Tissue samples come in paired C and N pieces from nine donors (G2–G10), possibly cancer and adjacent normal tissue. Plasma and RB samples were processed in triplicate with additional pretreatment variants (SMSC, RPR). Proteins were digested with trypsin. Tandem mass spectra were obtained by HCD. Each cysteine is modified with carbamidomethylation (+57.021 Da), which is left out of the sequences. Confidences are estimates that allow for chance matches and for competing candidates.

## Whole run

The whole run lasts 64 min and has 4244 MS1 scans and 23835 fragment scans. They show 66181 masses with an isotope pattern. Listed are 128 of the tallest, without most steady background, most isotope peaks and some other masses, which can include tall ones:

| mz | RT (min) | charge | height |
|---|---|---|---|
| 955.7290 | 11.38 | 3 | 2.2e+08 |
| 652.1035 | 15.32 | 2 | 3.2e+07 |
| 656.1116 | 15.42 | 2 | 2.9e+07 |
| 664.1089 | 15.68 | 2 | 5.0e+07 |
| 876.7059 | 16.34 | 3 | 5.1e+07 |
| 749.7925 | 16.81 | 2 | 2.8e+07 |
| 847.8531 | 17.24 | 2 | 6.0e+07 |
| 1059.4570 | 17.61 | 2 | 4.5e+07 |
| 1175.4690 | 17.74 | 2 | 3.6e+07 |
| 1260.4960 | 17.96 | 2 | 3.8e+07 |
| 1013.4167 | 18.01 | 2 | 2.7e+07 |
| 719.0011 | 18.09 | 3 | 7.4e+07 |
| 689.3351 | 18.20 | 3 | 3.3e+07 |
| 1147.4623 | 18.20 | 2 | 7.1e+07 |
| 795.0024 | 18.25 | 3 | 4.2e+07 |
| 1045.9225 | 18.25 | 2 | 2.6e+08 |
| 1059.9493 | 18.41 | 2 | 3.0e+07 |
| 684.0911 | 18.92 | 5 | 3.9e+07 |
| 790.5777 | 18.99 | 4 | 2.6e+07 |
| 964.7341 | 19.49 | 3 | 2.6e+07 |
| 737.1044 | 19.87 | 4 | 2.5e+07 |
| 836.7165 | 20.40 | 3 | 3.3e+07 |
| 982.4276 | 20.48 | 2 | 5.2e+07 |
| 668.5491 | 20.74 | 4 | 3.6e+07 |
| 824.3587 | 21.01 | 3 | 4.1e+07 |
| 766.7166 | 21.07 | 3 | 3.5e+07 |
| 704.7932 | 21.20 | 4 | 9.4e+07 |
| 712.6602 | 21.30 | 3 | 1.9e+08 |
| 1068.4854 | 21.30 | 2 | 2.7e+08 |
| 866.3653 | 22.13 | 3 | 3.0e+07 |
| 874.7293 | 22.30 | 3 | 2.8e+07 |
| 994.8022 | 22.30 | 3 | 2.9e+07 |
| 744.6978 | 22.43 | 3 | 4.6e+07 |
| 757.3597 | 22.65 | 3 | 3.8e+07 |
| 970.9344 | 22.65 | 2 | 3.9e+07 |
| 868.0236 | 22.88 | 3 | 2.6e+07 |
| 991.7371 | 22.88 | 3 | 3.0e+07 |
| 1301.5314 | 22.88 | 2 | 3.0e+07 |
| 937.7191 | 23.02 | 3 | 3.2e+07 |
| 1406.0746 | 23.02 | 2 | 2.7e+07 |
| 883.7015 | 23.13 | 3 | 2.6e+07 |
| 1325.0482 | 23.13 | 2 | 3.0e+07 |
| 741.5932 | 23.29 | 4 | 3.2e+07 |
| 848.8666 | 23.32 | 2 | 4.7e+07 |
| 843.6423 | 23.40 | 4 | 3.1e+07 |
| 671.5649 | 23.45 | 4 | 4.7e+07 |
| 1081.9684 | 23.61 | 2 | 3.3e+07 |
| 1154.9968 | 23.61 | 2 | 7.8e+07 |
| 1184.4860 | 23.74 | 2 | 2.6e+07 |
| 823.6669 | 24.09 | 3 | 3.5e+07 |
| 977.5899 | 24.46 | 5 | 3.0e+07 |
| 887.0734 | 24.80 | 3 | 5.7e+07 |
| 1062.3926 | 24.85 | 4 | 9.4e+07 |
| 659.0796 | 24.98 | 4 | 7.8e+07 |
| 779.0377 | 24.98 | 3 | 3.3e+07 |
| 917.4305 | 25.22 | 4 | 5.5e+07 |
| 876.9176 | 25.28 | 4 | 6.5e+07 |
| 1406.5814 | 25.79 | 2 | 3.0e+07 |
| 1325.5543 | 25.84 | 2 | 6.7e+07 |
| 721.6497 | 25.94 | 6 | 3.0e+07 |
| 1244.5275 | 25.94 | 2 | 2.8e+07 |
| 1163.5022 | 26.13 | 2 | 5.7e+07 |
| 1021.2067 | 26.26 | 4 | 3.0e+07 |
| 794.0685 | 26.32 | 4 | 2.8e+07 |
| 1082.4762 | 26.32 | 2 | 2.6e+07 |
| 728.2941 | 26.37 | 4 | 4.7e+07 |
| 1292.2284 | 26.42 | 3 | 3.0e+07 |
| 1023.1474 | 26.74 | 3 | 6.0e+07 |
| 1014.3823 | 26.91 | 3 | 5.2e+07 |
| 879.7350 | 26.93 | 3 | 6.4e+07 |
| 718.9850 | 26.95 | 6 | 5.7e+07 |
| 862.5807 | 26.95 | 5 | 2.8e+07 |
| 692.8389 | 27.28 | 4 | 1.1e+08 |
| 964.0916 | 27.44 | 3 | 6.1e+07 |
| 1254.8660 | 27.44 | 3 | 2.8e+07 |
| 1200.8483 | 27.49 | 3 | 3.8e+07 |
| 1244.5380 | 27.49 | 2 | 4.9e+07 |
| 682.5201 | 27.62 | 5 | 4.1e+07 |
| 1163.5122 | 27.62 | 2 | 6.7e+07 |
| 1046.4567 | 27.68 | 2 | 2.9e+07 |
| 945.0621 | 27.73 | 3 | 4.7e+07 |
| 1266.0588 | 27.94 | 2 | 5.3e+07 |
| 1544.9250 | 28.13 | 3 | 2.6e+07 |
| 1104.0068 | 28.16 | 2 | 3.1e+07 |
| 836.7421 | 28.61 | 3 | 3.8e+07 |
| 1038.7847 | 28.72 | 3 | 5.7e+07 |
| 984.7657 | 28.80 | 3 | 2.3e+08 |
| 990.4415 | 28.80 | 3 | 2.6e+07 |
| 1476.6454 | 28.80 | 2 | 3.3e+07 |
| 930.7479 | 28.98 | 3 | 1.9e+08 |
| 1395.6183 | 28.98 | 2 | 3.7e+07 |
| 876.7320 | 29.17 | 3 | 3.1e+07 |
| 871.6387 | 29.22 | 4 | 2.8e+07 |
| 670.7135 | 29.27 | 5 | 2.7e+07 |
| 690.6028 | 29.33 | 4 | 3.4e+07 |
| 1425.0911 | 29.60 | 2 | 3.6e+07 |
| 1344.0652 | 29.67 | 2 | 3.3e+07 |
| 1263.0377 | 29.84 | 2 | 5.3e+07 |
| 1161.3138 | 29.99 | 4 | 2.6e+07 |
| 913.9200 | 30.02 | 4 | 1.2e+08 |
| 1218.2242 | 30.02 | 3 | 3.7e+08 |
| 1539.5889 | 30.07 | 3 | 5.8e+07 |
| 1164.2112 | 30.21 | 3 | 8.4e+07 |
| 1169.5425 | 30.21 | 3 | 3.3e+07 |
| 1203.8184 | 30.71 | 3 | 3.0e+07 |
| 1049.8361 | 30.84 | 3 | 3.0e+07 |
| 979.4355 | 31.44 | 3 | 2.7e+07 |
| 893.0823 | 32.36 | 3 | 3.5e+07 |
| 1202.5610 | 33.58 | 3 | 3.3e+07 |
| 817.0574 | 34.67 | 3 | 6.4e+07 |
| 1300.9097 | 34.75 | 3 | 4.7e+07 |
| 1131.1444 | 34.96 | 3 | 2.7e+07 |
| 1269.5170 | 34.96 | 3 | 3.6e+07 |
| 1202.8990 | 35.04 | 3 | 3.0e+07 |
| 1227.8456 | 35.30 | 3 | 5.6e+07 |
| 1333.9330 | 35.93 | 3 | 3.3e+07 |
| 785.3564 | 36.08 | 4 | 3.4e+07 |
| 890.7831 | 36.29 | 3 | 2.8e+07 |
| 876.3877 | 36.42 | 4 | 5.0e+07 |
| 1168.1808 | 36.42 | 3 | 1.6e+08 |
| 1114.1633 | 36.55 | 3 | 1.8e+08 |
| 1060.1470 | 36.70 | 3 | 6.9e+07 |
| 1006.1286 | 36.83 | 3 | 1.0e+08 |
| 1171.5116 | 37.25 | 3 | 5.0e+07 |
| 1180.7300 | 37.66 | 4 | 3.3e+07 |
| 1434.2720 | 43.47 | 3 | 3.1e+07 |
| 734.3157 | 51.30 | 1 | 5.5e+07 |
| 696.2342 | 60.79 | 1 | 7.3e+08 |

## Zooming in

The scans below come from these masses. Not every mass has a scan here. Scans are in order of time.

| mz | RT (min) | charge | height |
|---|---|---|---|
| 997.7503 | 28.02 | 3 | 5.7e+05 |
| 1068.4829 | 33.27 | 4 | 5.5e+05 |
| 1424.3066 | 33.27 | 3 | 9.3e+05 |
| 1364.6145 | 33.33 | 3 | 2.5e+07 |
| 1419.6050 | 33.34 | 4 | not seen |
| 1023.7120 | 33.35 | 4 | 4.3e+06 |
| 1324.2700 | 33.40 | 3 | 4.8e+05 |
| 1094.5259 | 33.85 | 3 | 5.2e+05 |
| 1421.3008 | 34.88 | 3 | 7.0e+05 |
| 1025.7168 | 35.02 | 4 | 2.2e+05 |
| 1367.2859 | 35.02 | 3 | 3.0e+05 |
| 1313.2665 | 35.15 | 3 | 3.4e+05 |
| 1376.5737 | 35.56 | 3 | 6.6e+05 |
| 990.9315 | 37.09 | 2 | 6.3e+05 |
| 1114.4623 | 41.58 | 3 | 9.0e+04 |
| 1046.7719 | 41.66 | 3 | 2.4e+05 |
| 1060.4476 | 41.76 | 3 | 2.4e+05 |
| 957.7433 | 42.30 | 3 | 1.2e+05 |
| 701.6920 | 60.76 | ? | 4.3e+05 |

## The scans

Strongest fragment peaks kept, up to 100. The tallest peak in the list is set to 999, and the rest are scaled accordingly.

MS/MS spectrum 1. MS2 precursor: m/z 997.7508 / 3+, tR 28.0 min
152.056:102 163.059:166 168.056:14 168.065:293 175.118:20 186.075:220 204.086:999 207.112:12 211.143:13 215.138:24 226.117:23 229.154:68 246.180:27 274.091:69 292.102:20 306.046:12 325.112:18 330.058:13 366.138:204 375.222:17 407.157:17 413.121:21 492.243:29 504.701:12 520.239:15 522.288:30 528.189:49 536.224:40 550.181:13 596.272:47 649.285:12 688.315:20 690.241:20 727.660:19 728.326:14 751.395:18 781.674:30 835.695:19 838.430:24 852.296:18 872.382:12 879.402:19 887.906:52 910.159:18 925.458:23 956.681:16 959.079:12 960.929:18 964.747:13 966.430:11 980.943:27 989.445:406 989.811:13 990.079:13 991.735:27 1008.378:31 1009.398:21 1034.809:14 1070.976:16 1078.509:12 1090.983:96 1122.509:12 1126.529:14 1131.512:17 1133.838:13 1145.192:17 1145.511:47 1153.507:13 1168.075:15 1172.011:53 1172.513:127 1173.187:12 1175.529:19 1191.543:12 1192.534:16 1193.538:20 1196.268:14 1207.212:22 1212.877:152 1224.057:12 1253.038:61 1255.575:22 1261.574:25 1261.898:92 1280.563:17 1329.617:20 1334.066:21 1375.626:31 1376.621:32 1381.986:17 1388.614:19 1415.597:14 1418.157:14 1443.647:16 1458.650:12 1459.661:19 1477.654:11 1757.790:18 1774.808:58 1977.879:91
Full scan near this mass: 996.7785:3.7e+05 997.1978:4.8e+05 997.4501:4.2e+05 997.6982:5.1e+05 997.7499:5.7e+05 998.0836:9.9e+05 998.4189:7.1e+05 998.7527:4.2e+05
Call: FSDGLESNSSTQFEVK carrying about 1216 Da of N-glycan of unsettled composition (90%)
Identified fragments: 168.065 HexNAc-2H2O oxonium, 186.075 HexNAc-H2O oxonium, 204.086 HexNAc oxonium, 207.112 a2, 229.154 y2-NH3, 246.180 y2, 366.138 HexHexNAc oxonium, 375.222 y3, 407.157 b4, 492.243 a5, 520.239 b5, 522.288 y4, 528.189 Hex2HexNAc oxonium, 649.285 b6, 727.660 Y2(3+), 751.395 y6, 781.674 Y3(3+), 835.695 Y4(3+), 838.430 y7, 887.906 Y0(2+), 925.458 y8, 989.445 Y1(2+), 1090.983 Y2(2+), 1126.529 y10, 1172.011 Y3(2+), 1172.513 Y3(2+)+i, 1253.038 Y4(2+), 1255.575 y11, 1334.066 Y5(2+), 1774.808 Y0, 1977.879 Y1

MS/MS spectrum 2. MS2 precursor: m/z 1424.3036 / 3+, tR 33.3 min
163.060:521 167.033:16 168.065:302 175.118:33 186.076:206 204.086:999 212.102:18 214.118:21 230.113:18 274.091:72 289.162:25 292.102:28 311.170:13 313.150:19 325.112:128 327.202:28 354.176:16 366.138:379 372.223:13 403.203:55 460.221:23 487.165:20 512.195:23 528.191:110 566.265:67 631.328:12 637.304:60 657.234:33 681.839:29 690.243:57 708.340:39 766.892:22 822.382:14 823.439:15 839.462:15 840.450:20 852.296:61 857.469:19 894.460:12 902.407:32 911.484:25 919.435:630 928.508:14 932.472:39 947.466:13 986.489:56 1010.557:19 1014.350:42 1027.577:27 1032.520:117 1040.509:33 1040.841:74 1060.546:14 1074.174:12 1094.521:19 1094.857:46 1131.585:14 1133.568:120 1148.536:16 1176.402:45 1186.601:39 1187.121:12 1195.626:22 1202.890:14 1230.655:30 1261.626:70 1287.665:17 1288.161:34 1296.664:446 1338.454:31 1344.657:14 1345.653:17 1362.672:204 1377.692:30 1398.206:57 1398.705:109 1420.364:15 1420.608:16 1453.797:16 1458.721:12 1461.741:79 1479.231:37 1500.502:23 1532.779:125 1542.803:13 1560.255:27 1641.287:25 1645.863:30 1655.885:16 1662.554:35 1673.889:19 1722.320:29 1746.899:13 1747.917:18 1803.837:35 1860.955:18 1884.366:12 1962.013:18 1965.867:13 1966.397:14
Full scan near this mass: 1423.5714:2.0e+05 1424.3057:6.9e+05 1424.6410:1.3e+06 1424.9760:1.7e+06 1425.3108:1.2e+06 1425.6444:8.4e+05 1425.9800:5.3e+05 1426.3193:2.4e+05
Call: VNLTTNTIAVTQTLPNAAYNNR carrying about 1882 Da of N-glycan of unsettled composition (90%)
Identified fragments: 168.065 HexNAc-2H2O oxonium, 175.118 y1, 186.076 HexNAc-H2O oxonium, 204.086 HexNAc oxonium, 212.102 internal PN, 214.118 b2, 230.113 internal TQ, 274.091 NeuAc-H2O oxonium, 289.162 y2, 292.102 NeuAc oxonium, 327.202 b3, 354.176 internal PNAA, 366.138 HexHexNAc oxonium, 403.203 y3, 460.221 y8(2+), 512.195 HexHexNAcFuc oxonium, 528.191 Hex2HexNAc oxonium, 566.265 y4, 637.304 y5, 657.234 HexHexNAcNeuAc oxonium, 681.839 y12(2+), 708.340 y6, 766.892 y14(2+), 822.382 y7, 823.439 y15(2+), 839.462 b8-H2O, 840.450 b8-NH3, 857.469 b8, 902.407 y8-NH3, 911.484 b9-NH3, 919.435 y8, 928.508 b9, 932.472 Y2(3+), 986.489 Y3(3+), 1010.557 b10-NH3, 1027.577 b10, 1032.520 y9, 1040.509 Y4(3+), 1040.841 Y4(3+)+i, 1094.521 Y5(3+), 1094.857 Y5(3+)+i, 1133.568 y10, 1261.626 y11, 1296.664 Y1(2+), 1344.657 y12-H2O, 1345.653 y12-NH3, 1362.672 y12, 1398.206 Y2(2+), 1398.705 Y2(2+)+i, 1453.797 b14-NH3, 1461.741 y13, 1479.231 Y3(2+), 1532.779 y14, 1560.255 Y4(2+), 1641.287 Y5(2+), 1645.863 y15, 1746.899 y16, 1860.955 y17, 1962.013 y18

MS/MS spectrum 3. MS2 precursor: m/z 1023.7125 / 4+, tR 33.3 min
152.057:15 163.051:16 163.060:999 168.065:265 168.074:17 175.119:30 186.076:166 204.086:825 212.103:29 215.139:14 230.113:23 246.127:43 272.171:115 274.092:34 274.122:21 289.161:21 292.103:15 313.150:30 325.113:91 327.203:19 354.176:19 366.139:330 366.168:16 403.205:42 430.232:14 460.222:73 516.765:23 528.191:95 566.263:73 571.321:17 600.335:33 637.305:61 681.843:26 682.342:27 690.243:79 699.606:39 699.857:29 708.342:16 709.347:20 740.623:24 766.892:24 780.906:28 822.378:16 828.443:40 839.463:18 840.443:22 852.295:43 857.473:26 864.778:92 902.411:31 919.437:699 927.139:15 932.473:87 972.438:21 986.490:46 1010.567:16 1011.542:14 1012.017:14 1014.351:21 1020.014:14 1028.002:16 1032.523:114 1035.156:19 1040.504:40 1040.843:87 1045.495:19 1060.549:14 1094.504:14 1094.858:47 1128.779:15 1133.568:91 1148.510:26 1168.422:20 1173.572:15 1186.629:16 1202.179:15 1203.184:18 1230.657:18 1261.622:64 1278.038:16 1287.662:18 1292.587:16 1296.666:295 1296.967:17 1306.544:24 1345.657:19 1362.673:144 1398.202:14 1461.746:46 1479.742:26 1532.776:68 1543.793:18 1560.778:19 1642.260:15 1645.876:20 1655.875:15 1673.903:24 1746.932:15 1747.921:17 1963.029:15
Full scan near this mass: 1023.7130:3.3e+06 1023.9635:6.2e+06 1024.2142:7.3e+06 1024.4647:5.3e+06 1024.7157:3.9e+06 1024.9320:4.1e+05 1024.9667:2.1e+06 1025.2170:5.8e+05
Call: VNLTTNTIAVTQTLPNAAYNNR, glycosylated (about 1703 Da of glycan, composition uncertain) (90%)
Identified fragments: 168.065 HexNAc-2H2O oxonium, 175.119 y1, 186.076 HexNAc-H2O oxonium, 204.086 HexNAc oxonium, 212.103 internal PN, 215.139 internal LT, 230.113 internal TQ, 289.161 y2, 327.203 b3, 354.176 internal PNAA, 366.139 HexHexNAc oxonium, 403.205 y3, 430.232 internal NLTT, 460.222 y8(2+), 516.765 y9(2+), 528.191 Hex2HexNAc oxonium, 566.263 y4, 637.305 y5, 681.843 y12(2+), 682.342 y12(2+)+i, 699.606 Y2(4+), 699.857 Y2(4+)+i, 708.342 y6, 766.892 y14(2+), 822.378 y7, 839.463 b8-H2O, 840.443 b8-NH3, 857.473 b8, 864.778 Y1(3+), 902.411 y8-NH3, 919.437 y8, 932.473 Y2(3+), 986.490 Y3(3+), 1032.523 y9, 1040.504 Y4(3+), 1040.843 Y4(3+)+i, 1133.568 y10, 1261.622 y11, 1296.666 Y1(2+), 1345.657 y12-NH3, 1362.673 y12, 1398.202 Y2(2+), 1461.746 y13, 1532.776 y14, 1645.876 y15

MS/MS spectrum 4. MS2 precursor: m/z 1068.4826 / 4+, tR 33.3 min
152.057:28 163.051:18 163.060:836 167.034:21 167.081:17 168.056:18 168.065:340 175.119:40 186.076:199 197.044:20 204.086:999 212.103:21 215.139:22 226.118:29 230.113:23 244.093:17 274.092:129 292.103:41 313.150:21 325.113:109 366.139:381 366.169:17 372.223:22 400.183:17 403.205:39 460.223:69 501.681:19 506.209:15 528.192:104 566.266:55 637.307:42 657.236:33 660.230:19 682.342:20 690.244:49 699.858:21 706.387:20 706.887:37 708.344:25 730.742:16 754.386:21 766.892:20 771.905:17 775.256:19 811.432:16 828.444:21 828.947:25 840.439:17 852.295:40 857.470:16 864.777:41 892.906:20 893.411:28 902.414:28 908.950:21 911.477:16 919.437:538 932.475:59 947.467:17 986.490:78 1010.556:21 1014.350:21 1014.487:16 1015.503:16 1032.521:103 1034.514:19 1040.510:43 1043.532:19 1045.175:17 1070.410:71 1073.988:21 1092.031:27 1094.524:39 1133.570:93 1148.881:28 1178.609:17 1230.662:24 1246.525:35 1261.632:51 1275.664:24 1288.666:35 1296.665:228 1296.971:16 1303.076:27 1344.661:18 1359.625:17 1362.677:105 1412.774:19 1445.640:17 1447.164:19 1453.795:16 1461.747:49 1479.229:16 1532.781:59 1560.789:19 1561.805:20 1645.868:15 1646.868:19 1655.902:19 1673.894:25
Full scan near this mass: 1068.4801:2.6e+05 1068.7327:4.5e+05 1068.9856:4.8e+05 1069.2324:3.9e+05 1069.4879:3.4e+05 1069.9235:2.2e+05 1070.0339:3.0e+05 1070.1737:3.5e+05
Call: VNLTTNTIAVTQTLPNAAYNNR carrying about 1882 Da of N-glycan of unsettled composition (90%)
Identified fragments: 168.065 HexNAc-2H2O oxonium, 175.119 y1, 186.076 HexNAc-H2O oxonium, 204.086 HexNAc oxonium, 212.103 internal PN, 215.139 internal LT, 230.113 internal TQ, 274.092 NeuAc-H2O oxonium, 292.103 NeuAc oxonium, 366.139 HexHexNAc oxonium, 403.205 y3, 460.223 y8(2+), 528.192 Hex2HexNAc oxonium, 566.266 y4, 637.307 y5, 657.236 HexHexNAcNeuAc oxonium, 708.344 y6, 766.892 y14(2+), 840.439 b8-NH3, 857.470 b8, 864.777 Y1(3+), 902.414 y8-NH3, 911.477 b9-NH3, 919.437 y8, 932.475 Y2(3+), 986.490 Y3(3+), 1010.556 b10-NH3, 1015.503 y9-NH3, 1032.521 y9, 1040.510 Y4(3+), 1094.524 Y5(3+), 1133.570 y10, 1261.632 y11, 1296.665 Y1(2+), 1344.661 y12-H2O, 1362.677 y12, 1453.795 b14-NH3, 1461.747 y13, 1479.229 Y3(2+), 1532.781 y14, 1645.868 y15, 1646.868 y15+i

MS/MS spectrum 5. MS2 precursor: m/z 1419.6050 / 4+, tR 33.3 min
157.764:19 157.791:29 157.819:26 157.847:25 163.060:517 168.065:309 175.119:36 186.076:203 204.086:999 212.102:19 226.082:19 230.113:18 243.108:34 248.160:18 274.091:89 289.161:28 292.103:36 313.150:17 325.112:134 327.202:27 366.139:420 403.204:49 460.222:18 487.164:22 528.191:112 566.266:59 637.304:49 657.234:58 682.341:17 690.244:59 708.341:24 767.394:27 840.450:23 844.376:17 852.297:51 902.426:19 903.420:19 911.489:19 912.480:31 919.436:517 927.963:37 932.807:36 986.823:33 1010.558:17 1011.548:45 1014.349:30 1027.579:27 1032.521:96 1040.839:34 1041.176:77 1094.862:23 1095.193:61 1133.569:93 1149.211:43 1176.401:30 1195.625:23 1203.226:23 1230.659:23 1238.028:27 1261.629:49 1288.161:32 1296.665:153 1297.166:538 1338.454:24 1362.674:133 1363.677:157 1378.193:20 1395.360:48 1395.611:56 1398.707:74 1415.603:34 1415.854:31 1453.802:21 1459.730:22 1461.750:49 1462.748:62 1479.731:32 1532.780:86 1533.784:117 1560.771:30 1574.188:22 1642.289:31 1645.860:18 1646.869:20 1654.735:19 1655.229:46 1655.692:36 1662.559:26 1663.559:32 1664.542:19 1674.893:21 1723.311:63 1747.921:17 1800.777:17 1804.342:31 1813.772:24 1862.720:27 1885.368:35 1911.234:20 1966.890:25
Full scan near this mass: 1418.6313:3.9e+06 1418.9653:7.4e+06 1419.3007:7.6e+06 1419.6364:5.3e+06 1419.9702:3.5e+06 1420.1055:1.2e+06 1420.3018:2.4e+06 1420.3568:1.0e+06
Call: none found

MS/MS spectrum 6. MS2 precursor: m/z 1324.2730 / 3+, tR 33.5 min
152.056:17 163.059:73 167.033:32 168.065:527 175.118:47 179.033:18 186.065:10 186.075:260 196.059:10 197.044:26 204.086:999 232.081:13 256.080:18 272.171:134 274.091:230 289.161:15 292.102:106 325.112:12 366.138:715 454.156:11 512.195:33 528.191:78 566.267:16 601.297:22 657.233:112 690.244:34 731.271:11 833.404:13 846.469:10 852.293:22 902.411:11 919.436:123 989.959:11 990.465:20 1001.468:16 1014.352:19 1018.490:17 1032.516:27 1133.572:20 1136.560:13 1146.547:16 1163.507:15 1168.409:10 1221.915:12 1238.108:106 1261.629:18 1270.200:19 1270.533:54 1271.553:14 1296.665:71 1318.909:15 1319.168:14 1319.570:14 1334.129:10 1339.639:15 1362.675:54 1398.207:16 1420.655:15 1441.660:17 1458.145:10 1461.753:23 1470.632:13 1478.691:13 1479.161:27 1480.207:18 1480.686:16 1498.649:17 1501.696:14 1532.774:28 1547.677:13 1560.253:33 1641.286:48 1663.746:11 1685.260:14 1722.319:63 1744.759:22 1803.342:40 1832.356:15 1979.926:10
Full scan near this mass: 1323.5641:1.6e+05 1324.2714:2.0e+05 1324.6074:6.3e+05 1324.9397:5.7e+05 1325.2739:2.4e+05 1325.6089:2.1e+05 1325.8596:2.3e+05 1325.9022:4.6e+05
Call: VNLTTNTIAVTQTLPNAAYNNR plus an N-glycan near 1582 Da; its composition is open (90%)
Identified fragments: 168.065 HexNAc-2H2O oxonium, 175.118 y1, 186.075 HexNAc-H2O oxonium, 204.086 HexNAc oxonium, 289.161 y2, 366.138 HexHexNAc oxonium, 528.191 Hex2HexNAc oxonium, 566.267 y4, 902.411 y8-NH3, 919.436 y8, 1032.516 y9, 1133.572 y10, 1261.629 y11, 1296.665 Y1(2+), 1362.675 y12, 1398.207 Y2(2+), 1461.753 y13, 1532.774 y14, 1560.253 Y4(2+), 1641.286 Y5(2+)

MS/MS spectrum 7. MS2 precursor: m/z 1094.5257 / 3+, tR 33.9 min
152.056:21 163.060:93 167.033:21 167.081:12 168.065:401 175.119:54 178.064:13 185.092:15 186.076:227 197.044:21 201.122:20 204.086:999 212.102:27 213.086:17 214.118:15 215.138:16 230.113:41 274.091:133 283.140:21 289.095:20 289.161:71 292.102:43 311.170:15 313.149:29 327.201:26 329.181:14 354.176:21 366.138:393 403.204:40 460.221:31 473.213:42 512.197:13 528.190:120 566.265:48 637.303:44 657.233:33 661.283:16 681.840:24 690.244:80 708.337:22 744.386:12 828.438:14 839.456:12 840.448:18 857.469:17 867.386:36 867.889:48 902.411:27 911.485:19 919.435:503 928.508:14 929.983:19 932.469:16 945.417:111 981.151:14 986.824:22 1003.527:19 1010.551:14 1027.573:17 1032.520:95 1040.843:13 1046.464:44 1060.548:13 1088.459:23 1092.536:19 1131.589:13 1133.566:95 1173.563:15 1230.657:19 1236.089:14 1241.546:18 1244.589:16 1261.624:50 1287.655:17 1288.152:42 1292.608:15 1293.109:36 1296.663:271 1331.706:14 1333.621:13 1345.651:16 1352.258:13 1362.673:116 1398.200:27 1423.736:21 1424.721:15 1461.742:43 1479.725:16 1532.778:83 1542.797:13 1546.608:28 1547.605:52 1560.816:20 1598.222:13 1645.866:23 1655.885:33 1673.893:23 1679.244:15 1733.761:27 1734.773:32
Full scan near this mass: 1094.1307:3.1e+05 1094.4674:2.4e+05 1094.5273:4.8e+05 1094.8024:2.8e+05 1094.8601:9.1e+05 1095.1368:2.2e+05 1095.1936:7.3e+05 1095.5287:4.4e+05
Call: VNLTTNTIAVTQTLPNAAYNNR plus an N-glycan near 892 Da; its composition is open (90%)
Identified fragments: 168.065 HexNAc-2H2O oxonium, 175.119 y1, 186.076 HexNAc-H2O oxonium, 201.122 internal VT, 204.086 HexNAc oxonium, 212.102 internal PN, 214.118 b2, 215.138 internal LT, 230.113 internal TQ, 283.140 internal PNA, 289.161 y2, 311.170 internal NLT-H2O, 327.201 b3, 329.181 internal NLT, 354.176 internal PNAA, 366.138 HexHexNAc oxonium, 403.204 y3, 460.221 y8(2+), 528.190 Hex2HexNAc oxonium, 566.265 y4, 637.303 y5, 681.840 y12(2+), 708.337 y6, 744.386 b7, 839.456 b8-H2O, 840.448 b8-NH3, 857.469 b8, 902.411 y8-NH3, 911.485 b9-NH3, 919.435 y8, 928.508 b9, 932.469 Y2(3+), 1010.551 b10-NH3, 1027.573 b10, 1032.520 y9, 1133.566 y10, 1244.589 y11-NH3, 1261.624 y11, 1296.663 Y1(2+), 1345.651 y12-NH3, 1362.673 y12, 1398.200 Y2(2+), 1461.742 y13, 1532.778 y14, 1645.866 y15

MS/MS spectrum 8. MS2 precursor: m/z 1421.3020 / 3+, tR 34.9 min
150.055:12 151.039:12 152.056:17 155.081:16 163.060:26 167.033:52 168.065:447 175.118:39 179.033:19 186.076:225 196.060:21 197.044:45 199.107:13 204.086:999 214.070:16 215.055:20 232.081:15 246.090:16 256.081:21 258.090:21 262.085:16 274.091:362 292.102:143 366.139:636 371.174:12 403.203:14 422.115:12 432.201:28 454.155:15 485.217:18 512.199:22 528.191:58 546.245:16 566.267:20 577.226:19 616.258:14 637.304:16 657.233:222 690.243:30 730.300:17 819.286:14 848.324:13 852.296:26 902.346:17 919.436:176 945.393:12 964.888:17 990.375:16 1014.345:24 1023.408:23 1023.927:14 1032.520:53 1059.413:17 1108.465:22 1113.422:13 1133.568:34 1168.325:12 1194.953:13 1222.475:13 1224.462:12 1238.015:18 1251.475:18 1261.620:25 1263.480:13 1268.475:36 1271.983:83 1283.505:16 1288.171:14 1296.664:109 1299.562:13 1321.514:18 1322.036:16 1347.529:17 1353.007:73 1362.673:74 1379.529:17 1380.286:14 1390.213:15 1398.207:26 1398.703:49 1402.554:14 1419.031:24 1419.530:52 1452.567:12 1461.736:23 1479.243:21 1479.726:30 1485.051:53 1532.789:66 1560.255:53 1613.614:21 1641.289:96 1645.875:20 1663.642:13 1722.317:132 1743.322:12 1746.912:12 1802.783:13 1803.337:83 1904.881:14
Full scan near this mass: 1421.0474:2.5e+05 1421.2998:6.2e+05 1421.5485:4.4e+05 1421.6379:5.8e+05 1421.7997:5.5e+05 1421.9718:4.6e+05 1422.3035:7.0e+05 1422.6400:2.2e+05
Call: VNLTTNTIAVTQTLPNAAYNNR with an N-glycan of about 1873 Da, composition not settled (90%)
Identified fragments: 168.065 HexNAc-2H2O oxonium, 175.118 y1, 186.076 HexNAc-H2O oxonium, 204.086 HexNAc oxonium, 274.091 NeuAc-H2O oxonium, 292.102 NeuAc oxonium, 366.139 HexHexNAc oxonium, 403.203 y3, 528.191 Hex2HexNAc oxonium, 566.267 y4, 637.304 y5, 657.233 HexHexNAcNeuAc oxonium, 919.436 y8, 1032.520 y9, 1133.568 y10, 1261.620 y11, 1296.664 Y1(2+), 1362.673 y12, 1398.207 Y2(2+), 1398.703 Y2(2+)+i, 1461.736 y13, 1479.243 Y3(2+), 1532.789 y14, 1560.255 Y4(2+), 1641.289 Y5(2+), 1645.875 y15, 1746.912 y16

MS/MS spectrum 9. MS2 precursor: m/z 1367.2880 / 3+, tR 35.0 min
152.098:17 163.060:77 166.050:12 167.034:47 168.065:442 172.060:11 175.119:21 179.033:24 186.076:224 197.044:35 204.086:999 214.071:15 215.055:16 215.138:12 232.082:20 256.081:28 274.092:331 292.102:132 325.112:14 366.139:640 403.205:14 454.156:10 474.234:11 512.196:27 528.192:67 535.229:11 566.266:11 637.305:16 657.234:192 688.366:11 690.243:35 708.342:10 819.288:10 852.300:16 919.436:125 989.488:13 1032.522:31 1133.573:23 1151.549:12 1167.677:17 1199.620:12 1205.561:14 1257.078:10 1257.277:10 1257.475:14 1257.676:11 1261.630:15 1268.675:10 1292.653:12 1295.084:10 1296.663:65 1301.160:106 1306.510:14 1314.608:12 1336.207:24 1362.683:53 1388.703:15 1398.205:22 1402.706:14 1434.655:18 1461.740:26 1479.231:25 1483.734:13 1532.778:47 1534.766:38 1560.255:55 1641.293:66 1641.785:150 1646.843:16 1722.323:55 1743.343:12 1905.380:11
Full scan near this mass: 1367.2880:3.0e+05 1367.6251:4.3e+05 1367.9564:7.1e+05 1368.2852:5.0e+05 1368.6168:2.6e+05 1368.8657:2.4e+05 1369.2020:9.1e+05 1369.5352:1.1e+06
Call: VNLTTNTIAVTQTLPNAAYNNR with an N-glycan of about 1711 Da, composition not settled (90%)
Identified fragments: 168.065 HexNAc-2H2O oxonium, 175.119 y1, 186.076 HexNAc-H2O oxonium, 204.086 HexNAc oxonium, 215.138 internal LT, 274.092 NeuAc-H2O oxonium, 292.102 NeuAc oxonium, 366.139 HexHexNAc oxonium, 403.205 y3, 528.192 Hex2HexNAc oxonium, 566.266 y4, 637.305 y5, 657.234 HexHexNAcNeuAc oxonium, 708.342 y6, 919.436 y8, 1032.522 y9, 1133.573 y10, 1261.630 y11, 1296.663 Y1(2+), 1362.683 y12, 1398.205 Y2(2+), 1461.740 y13, 1479.231 Y3(2+), 1532.778 y14, 1560.255 Y4(2+), 1641.293 Y5(2+), 1641.785 Y5(2+)+i

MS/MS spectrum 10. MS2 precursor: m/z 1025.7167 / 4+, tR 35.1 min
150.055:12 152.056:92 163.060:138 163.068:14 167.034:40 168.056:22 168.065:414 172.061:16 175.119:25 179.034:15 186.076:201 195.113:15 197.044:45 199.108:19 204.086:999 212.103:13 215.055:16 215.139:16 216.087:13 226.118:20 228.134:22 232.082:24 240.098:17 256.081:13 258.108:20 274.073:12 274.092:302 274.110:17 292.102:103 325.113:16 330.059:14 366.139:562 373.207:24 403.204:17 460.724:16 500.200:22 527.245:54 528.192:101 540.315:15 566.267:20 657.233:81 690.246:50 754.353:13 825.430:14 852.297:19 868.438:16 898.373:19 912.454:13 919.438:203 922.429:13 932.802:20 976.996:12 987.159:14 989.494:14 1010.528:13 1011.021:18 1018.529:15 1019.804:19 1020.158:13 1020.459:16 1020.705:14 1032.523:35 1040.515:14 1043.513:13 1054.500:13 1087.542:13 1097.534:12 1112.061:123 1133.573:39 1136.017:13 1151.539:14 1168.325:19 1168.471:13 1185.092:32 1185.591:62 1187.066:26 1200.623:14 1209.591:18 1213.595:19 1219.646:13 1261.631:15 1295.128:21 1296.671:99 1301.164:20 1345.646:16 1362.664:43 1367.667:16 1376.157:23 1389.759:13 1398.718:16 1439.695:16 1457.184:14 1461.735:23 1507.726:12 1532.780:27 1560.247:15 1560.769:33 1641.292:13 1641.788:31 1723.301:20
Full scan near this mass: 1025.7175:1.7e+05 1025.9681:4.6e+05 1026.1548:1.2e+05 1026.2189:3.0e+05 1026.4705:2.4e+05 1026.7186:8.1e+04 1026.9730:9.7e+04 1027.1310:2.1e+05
Call: VN[Glycan:HexNAc3Hex5NeuAc1]LTTNTIAVTQTLPNAAYNNR (90%)
Identified fragments: 168.065 HexNAc-2H2O oxonium, 175.119 y1, 186.076 HexNAc-H2O oxonium, 204.086 HexNAc oxonium, 212.103 internal PN, 215.139 internal LT, 228.134 internal NL, 274.092 NeuAc-H2O oxonium, 292.102 NeuAc oxonium, 366.139 HexHexNAc oxonium, 403.204 y3, 528.192 Hex2HexNAc oxonium, 566.267 y4, 657.233 HexHexNAcNeuAc oxonium, 919.438 y8, 1032.523 y9, 1040.515 Y4(3+), 1133.573 y10, 1261.631 y11, 1296.671 Y1(2+), 1345.646 y12-NH3, 1362.664 y12, 1461.735 y13, 1532.780 y14, 1560.247 Y4(2+), 1641.292 Y5(2+), 1641.788 Y5(2+)+i

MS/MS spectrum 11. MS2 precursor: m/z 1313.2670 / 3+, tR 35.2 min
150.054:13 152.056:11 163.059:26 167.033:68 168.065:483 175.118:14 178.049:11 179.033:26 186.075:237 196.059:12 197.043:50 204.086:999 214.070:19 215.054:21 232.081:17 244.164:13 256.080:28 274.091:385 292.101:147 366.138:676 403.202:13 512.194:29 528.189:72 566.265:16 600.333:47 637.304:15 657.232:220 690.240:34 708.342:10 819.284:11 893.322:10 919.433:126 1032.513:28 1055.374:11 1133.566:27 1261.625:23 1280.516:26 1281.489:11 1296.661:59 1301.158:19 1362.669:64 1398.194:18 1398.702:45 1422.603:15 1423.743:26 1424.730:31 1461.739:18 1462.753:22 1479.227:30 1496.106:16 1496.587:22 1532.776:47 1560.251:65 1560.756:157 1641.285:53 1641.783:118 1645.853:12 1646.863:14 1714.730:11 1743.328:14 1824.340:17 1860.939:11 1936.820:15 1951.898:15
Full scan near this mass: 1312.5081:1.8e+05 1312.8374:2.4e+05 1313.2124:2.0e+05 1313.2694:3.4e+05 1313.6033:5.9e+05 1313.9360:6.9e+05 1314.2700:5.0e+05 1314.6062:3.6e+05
Call: VNLTTNTIAVTQTLPNAAYNNR plus an N-glycan near 1549 Da; its composition is open (90%)
Identified fragments: 168.065 HexNAc-2H2O oxonium, 175.118 y1, 186.075 HexNAc-H2O oxonium, 204.086 HexNAc oxonium, 274.091 NeuAc-H2O oxonium, 292.101 NeuAc oxonium, 366.138 HexHexNAc oxonium, 403.202 y3, 528.189 Hex2HexNAc oxonium, 566.265 y4, 637.304 y5, 657.232 HexHexNAcNeuAc oxonium, 708.342 y6, 919.433 y8, 1032.513 y9, 1133.566 y10, 1261.625 y11, 1296.661 Y1(2+), 1362.669 y12, 1398.194 Y2(2+), 1398.702 Y2(2+)+i, 1461.739 y13, 1462.753 y13+i, 1479.227 Y3(2+), 1532.776 y14, 1560.251 Y4(2+), 1560.756 Y4(2+)+i, 1641.285 Y5(2+), 1641.783 Y5(2+)+i, 1645.853 y15, 1646.863 y15+i, 1860.939 y17

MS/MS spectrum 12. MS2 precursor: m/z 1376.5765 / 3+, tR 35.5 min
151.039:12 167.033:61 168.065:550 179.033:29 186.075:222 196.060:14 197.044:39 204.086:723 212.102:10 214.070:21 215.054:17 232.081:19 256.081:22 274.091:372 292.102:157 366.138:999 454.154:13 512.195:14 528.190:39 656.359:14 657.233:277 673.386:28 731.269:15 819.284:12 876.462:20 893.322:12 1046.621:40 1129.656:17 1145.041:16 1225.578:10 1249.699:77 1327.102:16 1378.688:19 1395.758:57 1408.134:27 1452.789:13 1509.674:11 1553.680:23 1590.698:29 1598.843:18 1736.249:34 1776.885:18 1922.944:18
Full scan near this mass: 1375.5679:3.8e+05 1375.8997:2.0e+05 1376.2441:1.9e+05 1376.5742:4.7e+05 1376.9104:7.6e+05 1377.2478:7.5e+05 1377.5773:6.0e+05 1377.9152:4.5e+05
Call: unidentified

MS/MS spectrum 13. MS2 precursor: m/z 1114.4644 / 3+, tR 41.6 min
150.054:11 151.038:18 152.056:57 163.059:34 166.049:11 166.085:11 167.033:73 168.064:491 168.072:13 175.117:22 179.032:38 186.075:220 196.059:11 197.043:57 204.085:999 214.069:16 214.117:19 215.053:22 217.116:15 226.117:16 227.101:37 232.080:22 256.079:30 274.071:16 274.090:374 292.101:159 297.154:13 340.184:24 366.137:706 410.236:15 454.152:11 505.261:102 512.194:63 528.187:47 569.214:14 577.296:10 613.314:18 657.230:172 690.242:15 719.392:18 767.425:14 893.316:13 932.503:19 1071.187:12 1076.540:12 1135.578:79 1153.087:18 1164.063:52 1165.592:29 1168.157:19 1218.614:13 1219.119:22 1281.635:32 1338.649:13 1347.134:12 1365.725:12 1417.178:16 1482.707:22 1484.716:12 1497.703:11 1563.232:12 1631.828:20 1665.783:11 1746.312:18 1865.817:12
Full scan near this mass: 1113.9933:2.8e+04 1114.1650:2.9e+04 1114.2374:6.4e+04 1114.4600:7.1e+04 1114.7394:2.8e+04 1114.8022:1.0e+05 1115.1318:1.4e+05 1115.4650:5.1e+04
Call: NVTLPEIF, glycosylated (about 2409 Da of glycan, composition uncertain) (90%)
Identified fragments: 166.085 y1, 168.064 HexNAc-2H2O oxonium, 186.075 HexNAc-H2O oxonium, 204.085 HexNAc oxonium, 214.117 b2, 227.101 internal PE, 274.090 NeuAc-H2O oxonium, 292.101 NeuAc oxonium, 297.154 b3-H2O, 340.184 internal LPE, 366.137 HexHexNAc oxonium, 410.236 b4-H2O, 505.261 y4, 512.194 HexHexNAcFuc oxonium, 528.187 Hex2HexNAc oxonium, 657.230 HexHexNAcNeuAc oxonium, 719.392 y6, 767.425 b7, 932.503 Y0, 1135.578 Y1, 1281.635 Y1+Fuc, 1338.649 Y2, 1484.716 Y2+Fuc

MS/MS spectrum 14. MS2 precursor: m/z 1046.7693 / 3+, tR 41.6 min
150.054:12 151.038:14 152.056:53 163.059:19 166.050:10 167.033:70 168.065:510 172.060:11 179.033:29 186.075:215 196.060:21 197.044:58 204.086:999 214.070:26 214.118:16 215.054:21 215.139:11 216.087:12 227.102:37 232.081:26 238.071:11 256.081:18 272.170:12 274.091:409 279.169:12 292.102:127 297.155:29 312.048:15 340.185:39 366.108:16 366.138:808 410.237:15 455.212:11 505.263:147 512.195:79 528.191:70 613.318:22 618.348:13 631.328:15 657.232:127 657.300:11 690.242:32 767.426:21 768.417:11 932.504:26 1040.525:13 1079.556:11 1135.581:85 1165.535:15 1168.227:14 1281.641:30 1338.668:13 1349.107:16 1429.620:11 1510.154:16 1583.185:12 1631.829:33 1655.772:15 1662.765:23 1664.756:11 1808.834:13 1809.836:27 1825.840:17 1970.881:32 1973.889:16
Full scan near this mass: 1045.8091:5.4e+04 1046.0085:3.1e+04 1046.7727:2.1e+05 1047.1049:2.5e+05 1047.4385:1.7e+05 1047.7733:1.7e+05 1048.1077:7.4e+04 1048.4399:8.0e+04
Call: NVTLPEIF, glycosylated (about 2206 Da of glycan, composition uncertain) (90%)
Identified fragments: 168.065 HexNAc-2H2O oxonium, 186.075 HexNAc-H2O oxonium, 204.086 HexNAc oxonium, 214.118 b2, 215.139 internal TL, 227.102 internal PE, 274.091 NeuAc-H2O oxonium, 279.169 y2, 292.102 NeuAc oxonium, 297.155 b3-H2O, 340.185 internal LPE, 366.138 HexHexNAc oxonium, 410.237 b4-H2O, 505.263 y4, 512.195 HexHexNAcFuc oxonium, 528.191 Hex2HexNAc oxonium, 618.348 y5, 657.232 HexHexNAcNeuAc oxonium, 767.426 b7, 932.504 Y0, 1135.581 Y1, 1281.641 Y1+Fuc, 1338.668 Y2, 1662.765 Y4

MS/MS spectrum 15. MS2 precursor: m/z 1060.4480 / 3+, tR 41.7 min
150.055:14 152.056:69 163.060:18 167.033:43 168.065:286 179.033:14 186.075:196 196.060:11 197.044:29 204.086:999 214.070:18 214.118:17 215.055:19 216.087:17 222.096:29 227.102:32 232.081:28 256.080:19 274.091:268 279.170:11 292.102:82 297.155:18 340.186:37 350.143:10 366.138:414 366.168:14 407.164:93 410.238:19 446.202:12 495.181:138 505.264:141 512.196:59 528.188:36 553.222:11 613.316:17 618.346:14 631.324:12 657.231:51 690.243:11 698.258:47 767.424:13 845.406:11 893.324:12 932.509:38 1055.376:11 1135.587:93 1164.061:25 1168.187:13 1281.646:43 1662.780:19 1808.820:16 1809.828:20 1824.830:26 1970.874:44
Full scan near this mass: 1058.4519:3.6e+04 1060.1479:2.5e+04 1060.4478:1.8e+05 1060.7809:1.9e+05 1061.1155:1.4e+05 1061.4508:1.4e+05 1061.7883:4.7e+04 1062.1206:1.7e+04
Call: NVTLPEIF, glycosylated (about 2247 Da of glycan, composition uncertain) (90%)
Identified fragments: 168.065 HexNAc-2H2O oxonium, 186.075 HexNAc-H2O oxonium, 204.086 HexNAc oxonium, 214.118 b2, 227.102 internal PE, 274.091 NeuAc-H2O oxonium, 279.170 y2, 292.102 NeuAc oxonium, 297.155 b3-H2O, 340.186 internal LPE, 366.138 HexHexNAc oxonium, 410.238 b4-H2O, 505.264 y4, 512.196 HexHexNAcFuc oxonium, 528.188 Hex2HexNAc oxonium, 618.346 y5, 657.231 HexHexNAcNeuAc oxonium, 767.424 b7, 932.509 Y0, 1135.587 Y1, 1281.646 Y1+Fuc, 1662.780 Y4, 1824.830 Y5

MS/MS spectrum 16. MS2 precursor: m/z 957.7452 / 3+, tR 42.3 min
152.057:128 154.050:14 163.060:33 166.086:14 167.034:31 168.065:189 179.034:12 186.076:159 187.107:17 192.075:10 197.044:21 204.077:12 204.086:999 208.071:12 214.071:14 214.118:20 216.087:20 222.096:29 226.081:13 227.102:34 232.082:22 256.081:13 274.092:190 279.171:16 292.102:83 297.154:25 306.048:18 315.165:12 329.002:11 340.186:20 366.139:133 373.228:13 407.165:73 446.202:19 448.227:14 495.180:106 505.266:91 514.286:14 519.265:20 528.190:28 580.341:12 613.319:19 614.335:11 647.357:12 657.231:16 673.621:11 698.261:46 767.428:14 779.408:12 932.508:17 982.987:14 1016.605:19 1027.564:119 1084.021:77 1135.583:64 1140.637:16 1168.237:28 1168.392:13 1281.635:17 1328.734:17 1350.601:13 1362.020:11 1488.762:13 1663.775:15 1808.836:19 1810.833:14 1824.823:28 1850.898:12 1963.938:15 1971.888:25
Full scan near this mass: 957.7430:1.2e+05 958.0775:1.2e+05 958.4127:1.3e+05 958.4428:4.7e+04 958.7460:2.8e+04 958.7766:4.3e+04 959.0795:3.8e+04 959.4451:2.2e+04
Call: N[Glycan:HexNAc5Hex3Fuc1NeuAc1]VTLPEIF (90%)
Identified fragments: 166.086 y1, 168.065 HexNAc-2H2O oxonium, 186.076 HexNAc-H2O oxonium, 204.086 HexNAc oxonium, 214.118 b2, 227.102 internal PE, 274.092 NeuAc-H2O oxonium, 279.171 y2, 292.102 NeuAc oxonium, 297.154 b3-H2O, 315.165 b3, 340.186 internal LPE, 366.139 HexHexNAc oxonium, 505.266 y4, 528.190 Hex2HexNAc oxonium, 657.231 HexHexNAcNeuAc oxonium, 767.428 b7, 932.508 Y0, 1135.583 Y1, 1281.635 Y1+Fuc, 1824.823 Y5

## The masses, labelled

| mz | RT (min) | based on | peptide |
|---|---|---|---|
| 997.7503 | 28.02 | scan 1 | FSDGLESNSSTQFEVK carrying about 1216 Da of N-glycan of unsettled composition |
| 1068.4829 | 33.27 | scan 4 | VNLTTNTIAVTQTLPNAAYNNR, glycosylated (about 1882 Da of glycan, composition uncertain) |
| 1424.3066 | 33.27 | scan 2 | VNLTTNTIAVTQTLPNAAYNNR carrying about 1882 Da of N-glycan of unsettled composition |
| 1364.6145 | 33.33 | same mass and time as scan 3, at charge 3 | VNLTTNTIAVTQTLPNAAYNNR plus an N-glycan near 1703 Da; its composition is open |
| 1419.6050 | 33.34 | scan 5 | no label |
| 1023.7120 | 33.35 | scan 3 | VNLTTNTIAVTQTLPNAAYNNR plus an N-glycan near 1703 Da; its composition is open |
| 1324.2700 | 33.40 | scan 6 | VNLTTNTIAVTQTLPNAAYNNR carrying about 1582 Da of N-glycan of unsettled composition |
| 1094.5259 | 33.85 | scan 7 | VNLTTNTIAVTQTLPNAAYNNR, glycosylated (about 892 Da of glycan, composition uncertain) |
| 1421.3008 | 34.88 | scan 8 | VNLTTNTIAVTQTLPNAAYNNR carrying about 1873 Da of N-glycan of unsettled composition |
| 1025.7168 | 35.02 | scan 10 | VN[Glycan:HexNAc3Hex5NeuAc1]LTTNTIAVTQTLPNAAYNNR |
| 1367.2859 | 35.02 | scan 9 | VNLTTNTIAVTQTLPNAAYNNR plus an N-glycan near 1711 Da; its composition is open |
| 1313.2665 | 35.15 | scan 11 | VNLTTNTIAVTQTLPNAAYNNR plus an N-glycan near 1549 Da; its composition is open |
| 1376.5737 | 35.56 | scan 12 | no label |
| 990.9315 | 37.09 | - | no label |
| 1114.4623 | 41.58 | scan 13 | NVTLPEIF plus an N-glycan near 2409 Da; its composition is open |
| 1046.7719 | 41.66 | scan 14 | NVTLPEIF plus an N-glycan near 2206 Da; its composition is open |
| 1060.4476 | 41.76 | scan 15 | NVTLPEIF with an N-glycan of about 2247 Da, composition not settled |
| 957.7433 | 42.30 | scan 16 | N[Glycan:HexNAc5Hex3Fuc1NeuAc1]VTLPEIF |
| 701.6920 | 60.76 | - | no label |